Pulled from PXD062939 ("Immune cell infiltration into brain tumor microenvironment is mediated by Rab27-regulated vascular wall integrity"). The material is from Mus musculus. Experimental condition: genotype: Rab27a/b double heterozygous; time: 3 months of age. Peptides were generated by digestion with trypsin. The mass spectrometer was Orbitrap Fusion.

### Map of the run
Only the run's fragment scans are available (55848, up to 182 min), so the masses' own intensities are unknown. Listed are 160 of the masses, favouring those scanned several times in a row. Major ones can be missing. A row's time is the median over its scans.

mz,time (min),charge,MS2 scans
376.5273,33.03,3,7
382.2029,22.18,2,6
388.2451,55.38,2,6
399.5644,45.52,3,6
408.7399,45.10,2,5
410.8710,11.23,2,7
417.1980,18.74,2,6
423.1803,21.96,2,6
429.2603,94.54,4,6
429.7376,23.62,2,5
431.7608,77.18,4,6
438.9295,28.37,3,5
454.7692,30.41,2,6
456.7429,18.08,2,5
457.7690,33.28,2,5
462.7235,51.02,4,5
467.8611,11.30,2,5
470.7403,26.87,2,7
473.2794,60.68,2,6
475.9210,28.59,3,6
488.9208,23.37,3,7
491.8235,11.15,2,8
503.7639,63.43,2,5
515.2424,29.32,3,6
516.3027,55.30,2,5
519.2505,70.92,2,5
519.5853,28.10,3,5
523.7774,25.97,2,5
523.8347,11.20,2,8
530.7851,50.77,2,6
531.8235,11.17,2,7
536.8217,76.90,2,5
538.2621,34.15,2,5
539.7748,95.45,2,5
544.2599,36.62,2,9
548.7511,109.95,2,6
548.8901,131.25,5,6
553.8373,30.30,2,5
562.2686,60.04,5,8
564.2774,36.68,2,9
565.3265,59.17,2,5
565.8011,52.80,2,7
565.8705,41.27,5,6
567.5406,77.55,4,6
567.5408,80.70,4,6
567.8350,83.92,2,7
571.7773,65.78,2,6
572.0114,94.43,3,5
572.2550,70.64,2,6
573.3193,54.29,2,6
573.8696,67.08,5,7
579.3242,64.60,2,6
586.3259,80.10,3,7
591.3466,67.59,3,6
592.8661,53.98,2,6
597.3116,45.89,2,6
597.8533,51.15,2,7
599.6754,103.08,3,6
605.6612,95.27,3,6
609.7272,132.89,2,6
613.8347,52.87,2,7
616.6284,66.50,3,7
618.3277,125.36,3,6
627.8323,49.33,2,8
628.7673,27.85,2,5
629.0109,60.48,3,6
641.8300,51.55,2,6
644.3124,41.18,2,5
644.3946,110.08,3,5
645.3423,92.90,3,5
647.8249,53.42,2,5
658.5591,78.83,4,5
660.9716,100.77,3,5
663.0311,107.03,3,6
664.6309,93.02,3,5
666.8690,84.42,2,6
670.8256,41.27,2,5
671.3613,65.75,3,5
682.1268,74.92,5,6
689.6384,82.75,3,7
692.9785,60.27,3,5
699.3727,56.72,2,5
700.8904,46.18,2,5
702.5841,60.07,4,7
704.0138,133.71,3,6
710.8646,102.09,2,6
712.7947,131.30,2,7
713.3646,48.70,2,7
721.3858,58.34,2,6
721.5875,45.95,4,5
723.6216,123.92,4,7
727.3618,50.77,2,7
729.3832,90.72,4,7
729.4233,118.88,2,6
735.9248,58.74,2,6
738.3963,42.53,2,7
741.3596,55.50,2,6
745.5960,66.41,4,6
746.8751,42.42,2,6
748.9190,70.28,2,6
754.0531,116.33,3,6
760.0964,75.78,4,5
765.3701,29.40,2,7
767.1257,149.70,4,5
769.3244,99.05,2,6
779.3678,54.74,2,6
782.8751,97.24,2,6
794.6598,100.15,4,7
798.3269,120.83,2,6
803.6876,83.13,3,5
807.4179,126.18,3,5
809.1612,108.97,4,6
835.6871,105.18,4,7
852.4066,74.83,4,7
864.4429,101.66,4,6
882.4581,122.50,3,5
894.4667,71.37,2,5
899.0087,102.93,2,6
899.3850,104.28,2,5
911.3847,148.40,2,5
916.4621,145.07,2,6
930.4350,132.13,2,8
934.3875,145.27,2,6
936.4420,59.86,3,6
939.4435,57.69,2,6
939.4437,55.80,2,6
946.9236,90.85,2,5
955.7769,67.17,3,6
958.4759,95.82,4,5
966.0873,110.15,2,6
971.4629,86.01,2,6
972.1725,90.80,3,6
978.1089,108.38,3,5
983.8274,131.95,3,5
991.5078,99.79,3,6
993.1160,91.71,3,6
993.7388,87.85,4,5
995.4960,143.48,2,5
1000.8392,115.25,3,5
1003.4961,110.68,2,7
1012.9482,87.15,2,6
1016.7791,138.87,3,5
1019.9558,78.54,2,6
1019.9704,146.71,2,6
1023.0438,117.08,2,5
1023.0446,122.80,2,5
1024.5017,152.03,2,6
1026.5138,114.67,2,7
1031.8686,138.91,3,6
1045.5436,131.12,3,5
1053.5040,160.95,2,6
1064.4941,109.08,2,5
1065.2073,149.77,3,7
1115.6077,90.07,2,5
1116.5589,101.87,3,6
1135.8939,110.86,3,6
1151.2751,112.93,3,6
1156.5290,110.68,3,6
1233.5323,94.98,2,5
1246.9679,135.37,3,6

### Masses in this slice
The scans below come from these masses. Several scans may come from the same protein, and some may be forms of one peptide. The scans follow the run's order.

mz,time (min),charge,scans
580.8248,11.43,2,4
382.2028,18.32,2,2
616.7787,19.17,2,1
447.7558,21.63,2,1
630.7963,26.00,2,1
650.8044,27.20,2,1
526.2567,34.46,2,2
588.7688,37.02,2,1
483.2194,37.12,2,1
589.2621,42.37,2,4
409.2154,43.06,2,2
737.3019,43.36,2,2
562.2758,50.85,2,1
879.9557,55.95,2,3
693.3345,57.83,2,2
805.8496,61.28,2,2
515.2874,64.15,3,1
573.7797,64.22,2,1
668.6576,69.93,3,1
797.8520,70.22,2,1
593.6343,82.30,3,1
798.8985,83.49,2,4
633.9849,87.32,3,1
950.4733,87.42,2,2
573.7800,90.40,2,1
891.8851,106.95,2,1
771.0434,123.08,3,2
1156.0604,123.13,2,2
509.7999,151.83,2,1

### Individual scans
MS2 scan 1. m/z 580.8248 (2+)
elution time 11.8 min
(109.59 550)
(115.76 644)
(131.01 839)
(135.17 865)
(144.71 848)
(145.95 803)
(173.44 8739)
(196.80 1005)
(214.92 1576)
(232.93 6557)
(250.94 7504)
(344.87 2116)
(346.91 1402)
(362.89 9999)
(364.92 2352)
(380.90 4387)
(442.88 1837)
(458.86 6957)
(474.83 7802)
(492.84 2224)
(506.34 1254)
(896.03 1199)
Annotation: no ion series assigned
Candidates: no confident match

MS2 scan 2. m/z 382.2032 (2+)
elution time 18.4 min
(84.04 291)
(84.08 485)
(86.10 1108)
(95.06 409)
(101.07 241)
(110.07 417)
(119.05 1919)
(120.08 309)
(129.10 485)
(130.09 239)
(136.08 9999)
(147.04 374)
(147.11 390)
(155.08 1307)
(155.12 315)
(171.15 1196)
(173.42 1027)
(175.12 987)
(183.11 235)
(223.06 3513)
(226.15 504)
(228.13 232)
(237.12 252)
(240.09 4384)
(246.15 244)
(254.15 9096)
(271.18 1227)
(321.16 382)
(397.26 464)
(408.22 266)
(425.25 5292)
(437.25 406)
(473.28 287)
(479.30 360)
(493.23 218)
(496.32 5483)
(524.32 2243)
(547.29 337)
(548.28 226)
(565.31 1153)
Annotation: no ion series assigned
Candidates: no peptide assigned

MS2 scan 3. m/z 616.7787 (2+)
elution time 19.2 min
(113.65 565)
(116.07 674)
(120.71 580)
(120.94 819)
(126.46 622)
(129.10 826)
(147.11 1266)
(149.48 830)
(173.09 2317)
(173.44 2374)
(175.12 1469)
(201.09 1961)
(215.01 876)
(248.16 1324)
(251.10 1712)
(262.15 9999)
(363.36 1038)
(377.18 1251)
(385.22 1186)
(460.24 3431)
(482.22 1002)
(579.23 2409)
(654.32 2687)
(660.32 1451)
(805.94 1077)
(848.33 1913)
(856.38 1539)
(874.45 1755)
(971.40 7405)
Annotation: {"175.12": "y1", "262.15": "y2", "377.18": "y3", "385.22": "b3", "579.23": "y5", "654.32": "b6", "848.33": "y8", "856.38": "b8", "971.40": "b9"}
Candidates:
- [Formyl]-ISRPGDSDDSR (40%)
- IS[Formyl]RPGDSDDSR (40%)
Protein: Heterogeneous nuclear ribonucleoprotein L (Hnrnpl, Q8R081)

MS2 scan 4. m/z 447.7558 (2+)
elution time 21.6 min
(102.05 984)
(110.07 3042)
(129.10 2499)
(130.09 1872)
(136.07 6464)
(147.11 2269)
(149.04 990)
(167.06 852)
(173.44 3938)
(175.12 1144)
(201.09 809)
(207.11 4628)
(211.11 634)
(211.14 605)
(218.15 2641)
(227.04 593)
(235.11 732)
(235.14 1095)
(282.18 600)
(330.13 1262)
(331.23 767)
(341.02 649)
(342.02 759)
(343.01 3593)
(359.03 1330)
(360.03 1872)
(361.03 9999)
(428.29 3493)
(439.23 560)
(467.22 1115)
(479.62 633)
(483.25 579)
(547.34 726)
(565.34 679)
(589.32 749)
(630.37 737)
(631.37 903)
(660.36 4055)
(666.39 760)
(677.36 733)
Annotation: {"110.07": "imm(H)", "129.10": "y1-H2O", "130.09": "y1-NH3", "147.11": "y1", "211.11": "b2-H2O", "218.15": "y2", "282.18": "internal PLA", "331.23": "y3", "428.29": "y4", "467.22": "b4", "565.34": "y5", "666.39": "y6", "677.36": "b6"}
Candidates:
- [Formyl]-VTTHPLAK (85%)
- VT[Formyl]THPLAK (5%)
Protein: Parkinson disease protein 7 homolog (Park7, Q99LX0)

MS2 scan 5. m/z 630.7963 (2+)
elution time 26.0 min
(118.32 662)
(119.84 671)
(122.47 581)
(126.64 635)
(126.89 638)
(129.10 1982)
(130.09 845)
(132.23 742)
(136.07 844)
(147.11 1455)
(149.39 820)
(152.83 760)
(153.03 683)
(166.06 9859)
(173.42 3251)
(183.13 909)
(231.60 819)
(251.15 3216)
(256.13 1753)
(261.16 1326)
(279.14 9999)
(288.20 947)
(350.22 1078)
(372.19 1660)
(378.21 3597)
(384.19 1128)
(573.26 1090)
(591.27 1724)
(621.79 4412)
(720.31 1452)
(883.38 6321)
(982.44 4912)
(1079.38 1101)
Annotation: {"129.10": "y1-H2O", "130.09": "y1-NH3", "136.07": "imm(Y)", "147.11": "y1", "166.06": "b1", "251.15": "a2", "261.16": "y2", "279.14": "b2", "350.22": "a3", "372.19": "y3-NH3", "378.21": "b3", "573.26": "y5-H2O", "591.27": "y5", "621.79": "prec-H2O²⁺", "720.31": "y6", "883.38": "y7", "982.44": "y8"}
Candidates:
- [Formyl]-HLVYESDQNK (90%)
Protein: Calumenin (Calu, O35887)

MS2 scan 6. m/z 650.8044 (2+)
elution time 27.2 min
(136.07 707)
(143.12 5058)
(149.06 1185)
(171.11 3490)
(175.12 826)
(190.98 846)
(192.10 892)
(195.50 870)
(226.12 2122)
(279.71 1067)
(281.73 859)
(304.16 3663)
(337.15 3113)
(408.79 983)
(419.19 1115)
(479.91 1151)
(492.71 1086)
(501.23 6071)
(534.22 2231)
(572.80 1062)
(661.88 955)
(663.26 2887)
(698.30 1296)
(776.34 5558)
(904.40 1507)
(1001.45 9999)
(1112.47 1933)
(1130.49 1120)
Annotation: {"143.12": "a2", "171.11": "b2", "175.12": "y1", "226.12": "internal PQ", "304.16": "y2", "419.19": "y3", "501.23": "y8²⁺", "534.22": "y4", "663.26": "y5", "776.34": "y6", "904.40": "y7", "1001.45": "y8", "1130.49": "y9"}
Candidates:
- AVEPQLEDDER (99%)
Protein: Phospholipid transfer protein (Pltp, P55065)

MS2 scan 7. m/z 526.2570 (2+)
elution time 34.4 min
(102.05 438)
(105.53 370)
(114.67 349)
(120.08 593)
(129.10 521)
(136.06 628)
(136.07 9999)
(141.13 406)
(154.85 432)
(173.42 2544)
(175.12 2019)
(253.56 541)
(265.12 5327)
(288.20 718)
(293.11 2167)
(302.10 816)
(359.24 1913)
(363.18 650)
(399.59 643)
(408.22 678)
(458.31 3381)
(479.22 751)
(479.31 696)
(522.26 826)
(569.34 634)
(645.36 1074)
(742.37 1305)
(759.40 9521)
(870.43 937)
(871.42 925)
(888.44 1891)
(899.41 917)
Annotation: {"102.05": "imm(E)", "136.07": "imm(Y)", "175.12": "y1", "265.12": "a2", "288.20": "y2", "293.11": "b2", "742.37": "y7-NH3", "759.40": "y7", "870.43": "y8-H2O", "871.42": "y8-NH3", "888.44": "y8"}
Candidates:
- YEPGTSELR (95%)
Protein: Synaptotagmin-like protein 1 (Sytl1, Q99N80)

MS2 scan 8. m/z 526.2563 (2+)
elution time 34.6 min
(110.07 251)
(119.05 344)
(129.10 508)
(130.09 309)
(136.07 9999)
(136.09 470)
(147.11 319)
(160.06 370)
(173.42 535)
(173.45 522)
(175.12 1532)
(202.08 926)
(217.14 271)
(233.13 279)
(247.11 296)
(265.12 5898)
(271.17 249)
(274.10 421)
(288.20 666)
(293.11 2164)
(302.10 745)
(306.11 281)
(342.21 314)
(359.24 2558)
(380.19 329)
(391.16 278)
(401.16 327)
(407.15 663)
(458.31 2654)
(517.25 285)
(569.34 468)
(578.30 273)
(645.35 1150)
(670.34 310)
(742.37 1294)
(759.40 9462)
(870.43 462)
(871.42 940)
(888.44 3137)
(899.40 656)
The same precursor as scan 7 and at about the same time. Shared peaks include that scan's b2, y1, y2, y7 and y8.
Annotation: {"136.07": "imm(Y)", "175.12": "y1", "265.12": "a2", "271.17": "y2-NH3", "288.20": "y2", "293.11": "b2", "517.25": "prec-H2O²⁺", "742.37": "y7-NH3", "759.40": "y7", "870.43": "y8-H2O", "871.42": "y8-NH3", "888.44": "y8"}
Candidates:
- YEPGTSELR (95%)
Protein: Synaptotagmin-like protein 1 (Sytl1, Q99N80)

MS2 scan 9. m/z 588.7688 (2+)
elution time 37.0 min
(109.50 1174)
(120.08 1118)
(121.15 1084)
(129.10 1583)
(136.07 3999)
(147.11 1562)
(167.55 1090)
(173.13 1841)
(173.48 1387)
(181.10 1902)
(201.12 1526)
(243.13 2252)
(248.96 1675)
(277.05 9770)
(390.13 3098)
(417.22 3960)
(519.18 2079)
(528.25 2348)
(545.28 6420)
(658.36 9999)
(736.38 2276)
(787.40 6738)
Annotation: {"243.13": "internal LE", "277.05": "b2", "390.13": "b3", "417.22": "y4", "519.18": "b4", "528.25": "y5-NH3", "545.28": "y5", "658.36": "y6", "787.40": "y7"}
Candidates:
- C[+58.0055]DLEIQANGR (90%)
Protein: Protein-glutamine gamma-glutamyltransferase 2 (Tgm2, P21981)

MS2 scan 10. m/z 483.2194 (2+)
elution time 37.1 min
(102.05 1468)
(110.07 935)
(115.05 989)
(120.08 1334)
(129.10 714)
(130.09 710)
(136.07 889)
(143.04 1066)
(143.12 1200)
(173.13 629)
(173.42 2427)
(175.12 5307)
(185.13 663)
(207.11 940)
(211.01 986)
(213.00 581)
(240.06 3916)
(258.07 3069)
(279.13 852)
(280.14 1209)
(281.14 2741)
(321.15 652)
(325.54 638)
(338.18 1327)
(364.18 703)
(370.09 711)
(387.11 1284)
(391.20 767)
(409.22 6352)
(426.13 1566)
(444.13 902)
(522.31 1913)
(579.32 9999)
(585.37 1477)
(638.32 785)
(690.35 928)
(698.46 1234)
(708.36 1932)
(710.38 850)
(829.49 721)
Annotation: {"102.05": "imm(E)", "115.05": "a1", "136.07": "imm(Y)", "143.04": "b1", "175.12": "y1", "185.13": "internal IA", "240.06": "b2-H2O", "258.07": "b2", "321.15": "y2-NH3", "338.18": "y2", "370.09": "b3-NH3", "387.11": "b3", "409.22": "y3", "426.13": "b4-H2O", "444.13": "b4", "522.31": "y4", "579.32": "y5", "690.35": "y6-H2O", "708.36": "y6"}
Candidates:
- [Formyl]-NDEGIAYR (90%)
Protein: Peroxiredoxin-2 (Prdx2, Q61171)

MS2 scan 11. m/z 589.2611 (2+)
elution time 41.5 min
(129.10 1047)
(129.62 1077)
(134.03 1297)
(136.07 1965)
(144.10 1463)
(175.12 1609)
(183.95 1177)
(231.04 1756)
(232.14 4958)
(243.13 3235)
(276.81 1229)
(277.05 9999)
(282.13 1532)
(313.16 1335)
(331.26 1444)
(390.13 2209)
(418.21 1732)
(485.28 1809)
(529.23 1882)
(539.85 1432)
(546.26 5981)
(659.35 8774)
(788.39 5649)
Compared with scan 9, this peptide measures about 0.98 Da heavier. Shared peaks include scan 9's b2 and b3. Shifted by that mass: scan 9's y5 to 546.26, y6 to 659.35, y7 to 788.39.
Annotation: {"134.03": "a1", "175.12": "y1", "232.14": "y2", "243.13": "internal LE", "277.05": "b2", "390.13": "b3", "529.23": "y5-NH3", "546.26": "y5", "659.35": "y6", "788.39": "y7"}
Candidates:
- C[+58.0055]DLEIQAN[+0.9840]GR (90%)
Protein: Protein-glutamine gamma-glutamyltransferase 2 (Tgm2, P21981)

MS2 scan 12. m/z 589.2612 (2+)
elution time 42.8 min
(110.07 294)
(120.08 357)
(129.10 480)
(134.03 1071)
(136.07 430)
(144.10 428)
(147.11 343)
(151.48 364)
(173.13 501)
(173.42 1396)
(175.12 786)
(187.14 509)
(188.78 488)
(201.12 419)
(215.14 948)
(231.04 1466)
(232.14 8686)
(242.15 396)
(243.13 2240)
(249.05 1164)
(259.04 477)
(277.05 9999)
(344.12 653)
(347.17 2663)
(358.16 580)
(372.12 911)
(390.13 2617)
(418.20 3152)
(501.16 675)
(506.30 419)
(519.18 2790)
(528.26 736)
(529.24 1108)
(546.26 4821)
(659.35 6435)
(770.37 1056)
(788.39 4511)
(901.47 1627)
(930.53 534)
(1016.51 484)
The same precursor as scan 11. Recurring here: scan 11's b2, b3, y1, y2, y5, y6 and y7.
Annotation: {"134.03": "a1", "175.12": "y1", "215.14": "internal LE-CO", "232.14": "y2", "242.15": "internal IQ", "243.13": "internal LE", "249.05": "a2", "259.04": "b2-H2O", "277.05": "b2", "347.17": "y3", "358.16": "internal DLE", "372.12": "b3-H2O", "390.13": "b3", "418.20": "y4", "501.16": "b4-H2O", "519.18": "b4", "529.24": "y5-NH3", "546.26": "y5", "659.35": "y6", "770.37": "y7-H2O", "788.39": "y7", "901.47": "y8", "1016.51": "y9"}
Candidates:
- C[+58.0055]DLEIQAN[+0.9840]GR (90%)
Protein: Protein-glutamine gamma-glutamyltransferase 2 (Tgm2, P21981)

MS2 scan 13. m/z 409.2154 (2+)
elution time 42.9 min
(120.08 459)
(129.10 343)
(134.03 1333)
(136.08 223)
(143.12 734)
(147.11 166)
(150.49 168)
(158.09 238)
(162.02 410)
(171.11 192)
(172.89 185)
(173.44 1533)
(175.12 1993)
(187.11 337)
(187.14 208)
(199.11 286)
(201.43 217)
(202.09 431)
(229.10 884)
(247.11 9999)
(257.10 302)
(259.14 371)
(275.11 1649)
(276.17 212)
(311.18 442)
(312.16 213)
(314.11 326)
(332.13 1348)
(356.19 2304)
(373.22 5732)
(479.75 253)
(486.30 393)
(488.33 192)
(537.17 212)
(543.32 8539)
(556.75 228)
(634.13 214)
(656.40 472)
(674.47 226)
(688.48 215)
Annotation: {"134.03": "a1", "143.12": "internal LG-CO", "158.09": "y1-NH3", "171.11": "internal LG", "175.12": "y1", "199.11": "internal PT", "247.11": "a2", "257.10": "b2-H2O", "259.14": "y2-NH3", "275.11": "b2", "276.17": "y2", "314.11": "b3-H2O", "332.13": "b3", "356.19": "y3-NH3", "373.22": "y3", "486.30": "y4", "543.32": "y5", "656.40": "y6"}
Candidates:
- C[+58.0055]LGIPTR (90%)
Protein: Protein-glutamine gamma-glutamyltransferase 2 (Tgm2, P21981) (or a close relative)

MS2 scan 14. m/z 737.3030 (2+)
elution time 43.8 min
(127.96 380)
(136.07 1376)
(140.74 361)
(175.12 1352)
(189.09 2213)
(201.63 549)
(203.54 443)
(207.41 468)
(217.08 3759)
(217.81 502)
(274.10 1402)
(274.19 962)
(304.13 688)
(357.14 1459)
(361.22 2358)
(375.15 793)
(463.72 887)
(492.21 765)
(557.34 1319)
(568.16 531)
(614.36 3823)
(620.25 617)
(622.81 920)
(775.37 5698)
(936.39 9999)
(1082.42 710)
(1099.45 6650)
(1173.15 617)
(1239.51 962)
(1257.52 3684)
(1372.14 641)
Annotation: {"136.07": "imm(Y)", "175.12": "y1", "189.09": "a2", "217.08": "b2", "274.10": "b3", "274.19": "y2", "357.14": "b4-H2O", "361.22": "y3", "375.15": "b4", "557.34": "y5", "614.36": "y6", "775.37": "y7", "936.39": "y8", "1082.42": "y9-NH3", "1099.45": "y9", "1239.51": "y11-H2O", "1257.52": "y11"}
Candidates:
- SEGTYC[+58.0055]C[+58.0055]GPVSVR (90%)
Protein: Protein-glutamine gamma-glutamyltransferase 2 (Tgm2, P21981)

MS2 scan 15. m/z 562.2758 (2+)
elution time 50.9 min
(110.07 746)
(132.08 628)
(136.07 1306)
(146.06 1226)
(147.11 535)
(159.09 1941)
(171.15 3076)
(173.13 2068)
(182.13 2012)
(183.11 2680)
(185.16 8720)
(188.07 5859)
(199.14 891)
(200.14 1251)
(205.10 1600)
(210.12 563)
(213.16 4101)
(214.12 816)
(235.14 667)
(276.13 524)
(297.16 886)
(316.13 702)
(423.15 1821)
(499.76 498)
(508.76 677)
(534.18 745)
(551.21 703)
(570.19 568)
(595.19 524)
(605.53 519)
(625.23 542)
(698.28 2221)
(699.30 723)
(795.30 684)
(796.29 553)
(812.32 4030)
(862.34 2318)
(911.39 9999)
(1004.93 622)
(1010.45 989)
Annotation: {"147.11": "y1", "171.15": "internal VV-CO", "185.16": "a2", "199.14": "internal VV", "213.16": "b2", "214.12": "internal VN", "276.13": "internal FQ", "423.15": "y3", "534.18": "y4-NH3", "551.21": "y4", "698.28": "y5", "795.30": "y6-NH3", "812.32": "y6", "911.39": "y7", "1010.45": "y8"}
Candidates:
- LVVNFQC[+58.0055]DK (90%)
Protein: Protein-glutamine gamma-glutamyltransferase 2 (Tgm2, P21981)

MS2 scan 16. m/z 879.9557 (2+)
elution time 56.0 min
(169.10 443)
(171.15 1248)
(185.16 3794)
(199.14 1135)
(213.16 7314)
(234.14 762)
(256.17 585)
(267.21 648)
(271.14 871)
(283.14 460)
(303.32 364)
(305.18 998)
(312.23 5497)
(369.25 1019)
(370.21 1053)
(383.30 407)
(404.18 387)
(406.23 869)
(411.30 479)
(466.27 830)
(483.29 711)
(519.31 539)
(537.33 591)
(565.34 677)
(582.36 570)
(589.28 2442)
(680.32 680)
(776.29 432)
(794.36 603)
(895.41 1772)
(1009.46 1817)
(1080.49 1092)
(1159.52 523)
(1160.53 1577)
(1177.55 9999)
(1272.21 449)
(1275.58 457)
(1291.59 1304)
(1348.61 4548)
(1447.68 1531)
Annotation: {"169.10": "internal PA", "171.15": "internal VV-CO", "185.16": "a2", "199.14": "internal VV", "213.16": "b2", "234.14": "y2", "256.17": "internal VVG", "271.14": "internal VGN", "283.14": "internal NPA", "305.18": "y3", "312.23": "b3", "369.25": "internal IVVG", "370.21": "internal VVGN", "383.30": "a4", "406.23": "y4", "411.30": "b4", "519.31": "y5", "565.34": "b6-NH3", "582.36": "b6", "589.28": "y11²⁺", "680.32": "y6", "794.36": "y7", "895.41": "y8", "1009.46": "y9", "1080.49": "y10", "1160.53": "y11-NH3", "1177.55": "y11", "1291.59": "y12", "1348.61": "y13", "1447.68": "y14"}
Candidates:
- VIVVGNPANTNC[+58.0055]LTASK (90%)
Protein: Malate dehydrogenase, cytoplasmic (Mdh1, P14152)

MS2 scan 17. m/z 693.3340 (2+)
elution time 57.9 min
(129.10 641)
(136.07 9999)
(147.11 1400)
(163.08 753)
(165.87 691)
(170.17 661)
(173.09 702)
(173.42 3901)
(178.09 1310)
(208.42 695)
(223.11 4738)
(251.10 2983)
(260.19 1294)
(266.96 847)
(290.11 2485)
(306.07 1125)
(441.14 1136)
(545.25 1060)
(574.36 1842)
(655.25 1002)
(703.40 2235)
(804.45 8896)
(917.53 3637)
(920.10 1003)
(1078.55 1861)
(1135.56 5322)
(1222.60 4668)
Annotation: {"129.10": "y1-H2O", "136.07": "imm(Y)", "147.11": "y1", "223.11": "a2", "251.10": "b2", "260.19": "y2", "290.11": "b3-H2O", "306.07": "internal SGC[+58.0055]", "574.36": "y5", "703.40": "y6", "804.45": "y7", "917.53": "y8", "1078.55": "y9", "1135.56": "y10", "1222.60": "y11"}
Candidates:
- YSGC[+58.0055]LTESNLIK (90%)
Protein: Protein-glutamine gamma-glutamyltransferase 2 (Tgm2, P21981)

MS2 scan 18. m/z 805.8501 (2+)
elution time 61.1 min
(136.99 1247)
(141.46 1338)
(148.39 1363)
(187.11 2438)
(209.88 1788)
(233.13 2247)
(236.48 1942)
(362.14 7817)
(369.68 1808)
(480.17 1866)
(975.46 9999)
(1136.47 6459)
Annotation: {"187.11": "a2", "362.14": "b3", "975.46": "y9", "1136.47": "y10"}
Candidates:
- DVM[+15.9949]IC[+58.0055]PDTSLEDAK (60%)
Protein: Parkinson disease protein 7 homolog (Park7, Q99LX0), if the peptide is right

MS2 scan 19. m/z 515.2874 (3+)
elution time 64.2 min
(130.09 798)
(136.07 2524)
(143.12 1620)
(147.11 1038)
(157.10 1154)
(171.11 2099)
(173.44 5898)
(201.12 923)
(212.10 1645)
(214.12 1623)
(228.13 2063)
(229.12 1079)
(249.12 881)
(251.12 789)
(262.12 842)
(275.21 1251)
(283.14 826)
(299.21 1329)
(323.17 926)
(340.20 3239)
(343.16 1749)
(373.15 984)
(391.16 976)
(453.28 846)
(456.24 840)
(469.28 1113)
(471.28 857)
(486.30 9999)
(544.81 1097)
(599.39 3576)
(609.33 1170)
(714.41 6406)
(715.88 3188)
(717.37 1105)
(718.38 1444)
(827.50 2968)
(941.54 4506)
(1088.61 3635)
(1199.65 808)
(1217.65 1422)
Annotation: {"130.09": "y1-NH3", "143.12": "a2", "147.11": "y1", "157.10": "internal GV", "171.11": "b2", "201.12": "internal VE-CO", "212.10": "internal PN", "214.12": "internal GGV", "228.13": "b3", "229.12": "internal VE", "262.12": "internal FN", "275.21": "y2", "340.20": "internal PNK", "343.16": "internal NID", "373.15": "internal EFN-H2O", "391.16": "internal EFN", "453.28": "internal LPNK", "456.24": "b5", "469.28": "y4-NH3", "486.30": "y4", "544.81": "y9²⁺", "599.39": "y5", "609.33": "y10²⁺", "714.41": "y6", "715.88": "y13²⁺", "827.50": "y7", "941.54": "y8", "1088.61": "y9", "1199.65": "y10-H2O", "1217.65": "y10"}
Candidates:
- LGGVEFNIDLPNKK (99%)
Protein: Copper transport protein ATOX1 (Atox1, O08997)

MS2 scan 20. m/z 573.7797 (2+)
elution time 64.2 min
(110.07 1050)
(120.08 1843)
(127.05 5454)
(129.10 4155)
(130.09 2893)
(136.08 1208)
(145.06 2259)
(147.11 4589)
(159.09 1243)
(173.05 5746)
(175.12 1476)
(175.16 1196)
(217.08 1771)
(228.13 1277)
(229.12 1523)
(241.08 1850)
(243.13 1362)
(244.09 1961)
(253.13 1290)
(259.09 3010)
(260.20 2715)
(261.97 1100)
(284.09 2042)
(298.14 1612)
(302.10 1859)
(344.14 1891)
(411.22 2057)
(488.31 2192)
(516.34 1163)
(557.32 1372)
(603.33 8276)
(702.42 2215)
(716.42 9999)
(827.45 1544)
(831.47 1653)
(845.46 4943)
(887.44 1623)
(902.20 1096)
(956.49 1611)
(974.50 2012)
Annotation: {"129.10": "y1-H2O", "130.09": "y1-NH3", "145.06": "a2", "147.11": "y1", "173.05": "b2", "229.12": "internal LD", "241.08": "internal EE-H2O", "243.13": "internal EL", "259.09": "internal EE", "260.20": "y2", "284.09": "b3-H2O", "302.10": "b3", "344.14": "internal LDS[Formyl]", "488.31": "y4", "603.33": "y5", "716.42": "y6", "827.45": "y7-H2O", "845.46": "y7", "956.49": "y8-H2O", "974.50": "y8"}
Candidates:
- GDEELDS[Formyl]LIK (90%)
Protein: Histone H2A.Z (H2az1, P0C0S6) (or a close relative)

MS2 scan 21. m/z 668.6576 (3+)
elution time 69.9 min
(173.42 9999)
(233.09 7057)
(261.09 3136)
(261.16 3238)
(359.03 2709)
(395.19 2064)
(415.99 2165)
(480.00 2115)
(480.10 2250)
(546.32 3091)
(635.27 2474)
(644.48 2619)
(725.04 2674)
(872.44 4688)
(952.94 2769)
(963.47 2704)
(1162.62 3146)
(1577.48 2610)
Annotation: {"233.09": "a2", "261.09": "b2", "261.16": "y2", "546.32": "y5", "872.44": "y16²⁺", "952.94": "y17²⁺", "1162.62": "y11"}
Candidates:
- VC[+58.0055]IDSEHSSDTLLATLNK (90%)
Protein: Copper transport protein ATOX1 (Atox1, O08997)

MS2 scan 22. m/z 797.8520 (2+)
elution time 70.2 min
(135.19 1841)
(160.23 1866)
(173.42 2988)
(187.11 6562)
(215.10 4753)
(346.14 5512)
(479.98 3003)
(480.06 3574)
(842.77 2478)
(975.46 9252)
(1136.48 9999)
Annotation: {"187.11": "a2", "215.10": "b2", "346.14": "b3", "975.46": "y9", "1136.48": "y10"}
Candidates:
- DVMIC[+58.0055]PDTSLEDAK (90%)
Protein: Parkinson disease protein 7 homolog (Park7, Q99LX0)

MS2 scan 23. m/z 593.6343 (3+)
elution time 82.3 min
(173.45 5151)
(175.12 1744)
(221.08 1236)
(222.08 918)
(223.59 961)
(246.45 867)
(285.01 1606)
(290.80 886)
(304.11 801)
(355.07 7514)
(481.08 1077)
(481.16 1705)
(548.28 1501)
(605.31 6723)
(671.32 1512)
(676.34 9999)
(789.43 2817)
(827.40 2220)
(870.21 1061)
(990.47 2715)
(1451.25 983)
Annotation: {"175.12": "y1", "548.28": "y4", "605.31": "y5", "671.32": "b6", "676.34": "y6", "789.43": "y7", "827.40": "b8", "990.47": "b9"}
Candidates:
- FEHSLGVGYLAGC[+58.0055]LVR (90%)
Protein: Deoxynucleoside triphosphate triphosphohydrolase SAMHD1 (Samhd1, Q60710)

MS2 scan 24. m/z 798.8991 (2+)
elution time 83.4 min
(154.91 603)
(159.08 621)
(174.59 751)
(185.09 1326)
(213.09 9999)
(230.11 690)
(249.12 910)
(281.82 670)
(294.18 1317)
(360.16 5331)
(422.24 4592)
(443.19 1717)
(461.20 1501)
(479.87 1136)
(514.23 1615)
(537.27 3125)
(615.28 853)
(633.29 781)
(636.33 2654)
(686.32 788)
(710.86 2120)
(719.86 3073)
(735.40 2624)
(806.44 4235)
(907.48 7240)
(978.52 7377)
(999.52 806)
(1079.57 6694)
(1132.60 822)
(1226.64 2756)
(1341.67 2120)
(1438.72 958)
Annotation: {"159.08": "b2", "185.09": "internal PD-CO", "213.09": "internal PD", "249.12": "internal FT", "294.18": "y2", "360.16": "internal PDF", "422.24": "y4", "461.20": "internal PDFT", "537.27": "y5", "633.29": "internal PDFTAT", "636.33": "y6", "710.86": "y14-H2O²⁺", "719.86": "y14²⁺", "735.40": "y7", "806.44": "y8", "907.48": "y9", "978.52": "y10", "1079.57": "y11", "1226.64": "y12", "1341.67": "y13", "1438.72": "y14"}
Candidates:
- SAPDFTATAVVDGAFK (99%)
Protein: Peroxiredoxin-2 (Prdx2, Q61171)

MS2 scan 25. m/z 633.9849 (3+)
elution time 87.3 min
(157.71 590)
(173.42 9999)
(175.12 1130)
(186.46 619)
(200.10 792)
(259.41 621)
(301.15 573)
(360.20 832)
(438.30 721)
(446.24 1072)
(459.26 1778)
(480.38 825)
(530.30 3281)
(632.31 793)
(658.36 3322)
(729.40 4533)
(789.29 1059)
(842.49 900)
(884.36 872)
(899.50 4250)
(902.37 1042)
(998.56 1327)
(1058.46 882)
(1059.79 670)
Annotation: {"175.12": "y1", "200.10": "internal AQ", "360.20": "y3", "459.26": "y4", "530.30": "y5", "658.36": "y6", "729.40": "y7", "789.29": "b7", "842.49": "y8", "884.36": "b8-H2O", "899.50": "y9", "902.37": "b8", "998.56": "y10", "1058.46": "b10"}
Candidates:
- NEEDATELVGLAQAVNAR (99%)
Protein: Ubiquitin-like modifier-activating enzyme 1 (Uba1, Q02053)

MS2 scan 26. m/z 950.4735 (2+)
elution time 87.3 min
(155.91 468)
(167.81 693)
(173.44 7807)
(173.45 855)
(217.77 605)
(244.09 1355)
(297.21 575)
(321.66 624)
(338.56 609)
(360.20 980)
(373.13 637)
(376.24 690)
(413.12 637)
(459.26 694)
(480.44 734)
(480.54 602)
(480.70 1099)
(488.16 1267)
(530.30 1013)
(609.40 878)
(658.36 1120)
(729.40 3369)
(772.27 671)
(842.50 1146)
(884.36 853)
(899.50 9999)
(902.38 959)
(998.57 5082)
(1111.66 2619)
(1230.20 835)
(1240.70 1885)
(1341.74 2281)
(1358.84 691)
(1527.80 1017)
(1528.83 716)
The same neutral mass as scan 25, at another charge and at about the same time. The peaks in common include that scan's b8, y3, y4, y5, y6, y7, y9 and y10.
Annotation: {"244.09": "b2", "360.20": "y3", "373.13": "b3", "459.26": "y4", "488.16": "b4", "530.30": "y5", "658.36": "y6", "729.40": "y7", "772.27": "b7-NH3", "884.36": "b8-H2O", "899.50": "y9", "902.38": "b8", "998.57": "y10", "1111.66": "y11", "1240.70": "y12", "1341.74": "y13", "1527.80": "y15"}
Candidates:
- NEEDATELVGLAQAVNAR (99%)
Protein: Ubiquitin-like modifier-activating enzyme 1 (Uba1, Q02053)

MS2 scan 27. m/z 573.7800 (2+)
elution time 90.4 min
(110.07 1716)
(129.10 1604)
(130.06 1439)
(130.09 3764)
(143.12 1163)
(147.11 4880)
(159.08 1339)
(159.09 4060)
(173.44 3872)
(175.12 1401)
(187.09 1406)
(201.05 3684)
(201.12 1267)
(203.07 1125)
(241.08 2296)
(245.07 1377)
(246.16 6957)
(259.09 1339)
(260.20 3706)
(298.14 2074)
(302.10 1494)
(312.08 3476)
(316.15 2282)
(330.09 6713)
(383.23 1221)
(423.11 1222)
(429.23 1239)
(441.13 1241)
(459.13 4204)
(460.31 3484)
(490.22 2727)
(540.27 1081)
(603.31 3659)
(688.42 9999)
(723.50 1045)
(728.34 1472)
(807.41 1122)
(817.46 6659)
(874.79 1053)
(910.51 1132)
Annotation: {"129.10": "y1-H2O", "130.09": "y1-NH3", "147.11": "y1", "201.05": "b2", "201.12": "internal SL", "203.07": "internal DS", "241.08": "internal EE-H2O", "245.07": "internal DE", "259.09": "internal EE", "260.20": "y2", "298.14": "internal LDS-H2O", "302.10": "a3", "312.08": "b3-H2O", "316.15": "internal LDS", "330.09": "b3", "429.23": "internal LDSL", "441.13": "b4-H2O", "459.13": "b4", "460.31": "y4", "688.42": "y6", "817.46": "y7"}
Candidates:
- [Formyl]-GDEELDSLIK (90%)
Protein: Histone H2A.Z (H2az1, P0C0S6) (or a close relative)

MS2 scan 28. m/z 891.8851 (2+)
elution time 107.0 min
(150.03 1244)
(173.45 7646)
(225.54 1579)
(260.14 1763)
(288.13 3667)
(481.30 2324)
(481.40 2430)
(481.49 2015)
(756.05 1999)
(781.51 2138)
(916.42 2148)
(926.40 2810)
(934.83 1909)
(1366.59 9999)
Annotation: {"260.14": "a2", "288.13": "b2", "926.40": "y7", "1366.59": "y11"}
Candidates:
- TWEPEDVC[+58.0055]SFLENR (60%)
Protein: Deoxynucleoside triphosphate triphosphohydrolase SAMHD1 (Samhd1, Q60710), if the peptide is right

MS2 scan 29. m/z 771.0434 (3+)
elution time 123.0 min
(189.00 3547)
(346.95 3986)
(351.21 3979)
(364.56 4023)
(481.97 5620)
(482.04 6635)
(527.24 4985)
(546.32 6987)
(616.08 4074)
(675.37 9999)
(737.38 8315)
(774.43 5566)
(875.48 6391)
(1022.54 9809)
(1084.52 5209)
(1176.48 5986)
Annotation: {"527.24": "b5", "546.32": "y6", "675.37": "y7", "737.38": "b7", "774.43": "y8", "875.48": "y9", "1022.54": "y10", "1176.48": "b10"}
Candidates:
- NPLSDPLYDC[+58.0055]IFTVEGAGLTK (90%)
Protein: Protein-glutamine gamma-glutamyltransferase 2 (Tgm2, P21981)

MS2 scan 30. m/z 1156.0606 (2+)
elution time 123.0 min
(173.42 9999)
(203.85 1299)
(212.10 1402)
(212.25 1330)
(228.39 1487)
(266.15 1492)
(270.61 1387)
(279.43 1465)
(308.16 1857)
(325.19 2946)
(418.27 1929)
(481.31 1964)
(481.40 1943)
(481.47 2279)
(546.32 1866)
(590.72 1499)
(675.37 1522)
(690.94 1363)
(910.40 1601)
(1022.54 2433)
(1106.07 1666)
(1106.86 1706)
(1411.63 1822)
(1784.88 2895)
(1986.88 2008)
Same neutral mass as scan 29, in a different charge state and at about the same time. The peaks in common include that scan's y6, y7 and y10.
Annotation: {"212.10": "b2", "308.16": "b3-NH3", "325.19": "b3", "418.27": "y4", "546.32": "y6", "675.37": "y7", "1022.54": "y10", "1784.88": "y16"}
Candidates:
- NPLSDPLYDC[+58.0055]IFTVEGAGLTK (90%)
Protein: Protein-glutamine gamma-glutamyltransferase 2 (Tgm2, P21981)

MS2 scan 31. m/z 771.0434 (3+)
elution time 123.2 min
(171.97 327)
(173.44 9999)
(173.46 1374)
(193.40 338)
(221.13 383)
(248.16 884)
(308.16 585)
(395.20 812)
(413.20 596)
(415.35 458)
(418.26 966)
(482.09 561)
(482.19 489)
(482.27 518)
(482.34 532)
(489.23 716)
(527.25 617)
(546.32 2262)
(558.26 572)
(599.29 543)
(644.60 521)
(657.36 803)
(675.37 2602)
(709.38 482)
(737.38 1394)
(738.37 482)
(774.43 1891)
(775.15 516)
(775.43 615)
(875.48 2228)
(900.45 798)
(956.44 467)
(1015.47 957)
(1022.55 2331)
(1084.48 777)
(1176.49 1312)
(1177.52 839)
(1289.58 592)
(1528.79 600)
Same precursor as scan 29 and at about the same time. Shared peaks include that scan's b5, b7, b10, y6, y7, y8, y9 and y10.
Annotation: {"248.16": "y2", "308.16": "b3-NH3", "395.20": "b4-NH3", "413.20": "internal PLSD", "418.26": "y4", "489.23": "internal DPLY", "527.25": "b5", "546.32": "y6", "657.36": "y7-H2O", "675.37": "y7", "737.38": "b7", "774.43": "y8", "875.48": "y9", "900.45": "b8", "1015.47": "b9", "1022.55": "y10", "1176.49": "b10", "1289.58": "b11"}
Candidates:
- NPLSDPLYDC[+58.0055]IFTVEGAGLTK (90%)
Protein: Protein-glutamine gamma-glutamyltransferase 2 (Tgm2, P21981)

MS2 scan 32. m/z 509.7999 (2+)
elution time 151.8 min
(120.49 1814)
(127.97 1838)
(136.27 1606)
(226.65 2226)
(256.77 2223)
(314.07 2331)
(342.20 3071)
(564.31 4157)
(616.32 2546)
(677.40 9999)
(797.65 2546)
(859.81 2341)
Annotation: {"342.20": "b3", "564.31": "y5", "677.40": "y6"}
Candidates:
- LLDIFGVNK (85%)
Protein: Transient receptor potential cation channel subfamily M member 3 (Trpm3, J9SQF3)

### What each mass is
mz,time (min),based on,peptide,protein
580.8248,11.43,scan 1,not assigned,-
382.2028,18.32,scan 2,not assigned,-
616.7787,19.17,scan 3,[Formyl]-ISRPGDSDDSR (site uncertain),Hnrnpl
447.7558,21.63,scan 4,[Formyl]-VTTHPLAK (site uncertain),Park7
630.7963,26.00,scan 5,[Formyl]-HLVYESDQNK,Calu
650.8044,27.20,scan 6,AVEPQLEDDER,Pltp
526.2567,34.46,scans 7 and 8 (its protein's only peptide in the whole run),YEPGTSELR,Sytl1 (rests on one peptide)
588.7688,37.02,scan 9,C[+58.0055]DLEIQANGR,Tgm2
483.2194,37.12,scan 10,[Formyl]-NDEGIAYR,Prdx2
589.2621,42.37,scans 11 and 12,C[+58.0055]DLEIQAN[+0.9840]GR,Tgm2
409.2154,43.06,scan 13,C[+58.0055]LGIPTR,Tgm2 (or a close relative)
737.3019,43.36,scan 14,SEGTYC[+58.0055]C[+58.0055]GPVSVR,Tgm2
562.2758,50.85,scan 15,LVVNFQC[+58.0055]DK,Tgm2
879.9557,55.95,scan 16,VIVVGNPANTNC[+58.0055]LTASK,Mdh1
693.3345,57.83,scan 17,YSGC[+58.0055]LTESNLIK,Tgm2
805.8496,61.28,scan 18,DVM[+15.9949]IC[+58.0055]PDTSLEDAK (uncertain),"Park7, if the peptide is right"
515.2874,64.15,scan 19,LGGVEFNIDLPNKK,Atox1
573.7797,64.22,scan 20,GDEELDS[Formyl]LIK,H2az1 (or a close relative)
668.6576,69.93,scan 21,VC[+58.0055]IDSEHSSDTLLATLNK,Atox1
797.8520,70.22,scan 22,DVMIC[+58.0055]PDTSLEDAK,Park7
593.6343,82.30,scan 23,FEHSLGVGYLAGC[+58.0055]LVR,Samhd1
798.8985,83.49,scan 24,SAPDFTATAVVDGAFK,Prdx2
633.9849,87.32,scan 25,NEEDATELVGLAQAVNAR,Uba1
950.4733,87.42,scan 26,NEEDATELVGLAQAVNAR,Uba1
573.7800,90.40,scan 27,[Formyl]-GDEELDSLIK,H2az1 (or a close relative)
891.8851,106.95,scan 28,TWEPEDVC[+58.0055]SFLENR (uncertain),"Samhd1, if the peptide is right"
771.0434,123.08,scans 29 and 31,NPLSDPLYDC[+58.0055]IFTVEGAGLTK,Tgm2
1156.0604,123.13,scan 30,NPLSDPLYDC[+58.0055]IFTVEGAGLTK,Tgm2
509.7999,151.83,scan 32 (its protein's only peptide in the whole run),LLDIFGVNK,Trpm3 (rests on one peptide)

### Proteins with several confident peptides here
- Scans 4 and 22: 2 peptides of Parkinson disease protein 7 homolog (Park7, Q99LX0). These scans cover residues 49-62 and 123-130 of its 189 residues. Scan 18 may belong here too.
- Scans 9, 11, 12, 13, 14, 15, 17, 29, 30 and 31: 6 peptides of Protein-glutamine gamma-glutamyltransferase 2 (Tgm2, P21981). These scans cover residues 10-19, 290-296, 365-377, 550-561, 610-630 and 663-671 of its 686 residues. 1 of the peptides could also come from a close relative.
- Scans 10 and 24: 2 peptides of Peroxiredoxin-2 (Prdx2, Q61171). These scans cover residues 11-26 and 120-127 of its 198 residues.
- Scans 19 and 21: 2 peptides of Copper transport protein ATOX1 (Atox1, O08997). These scans cover residues 26-57 of its 68 residues.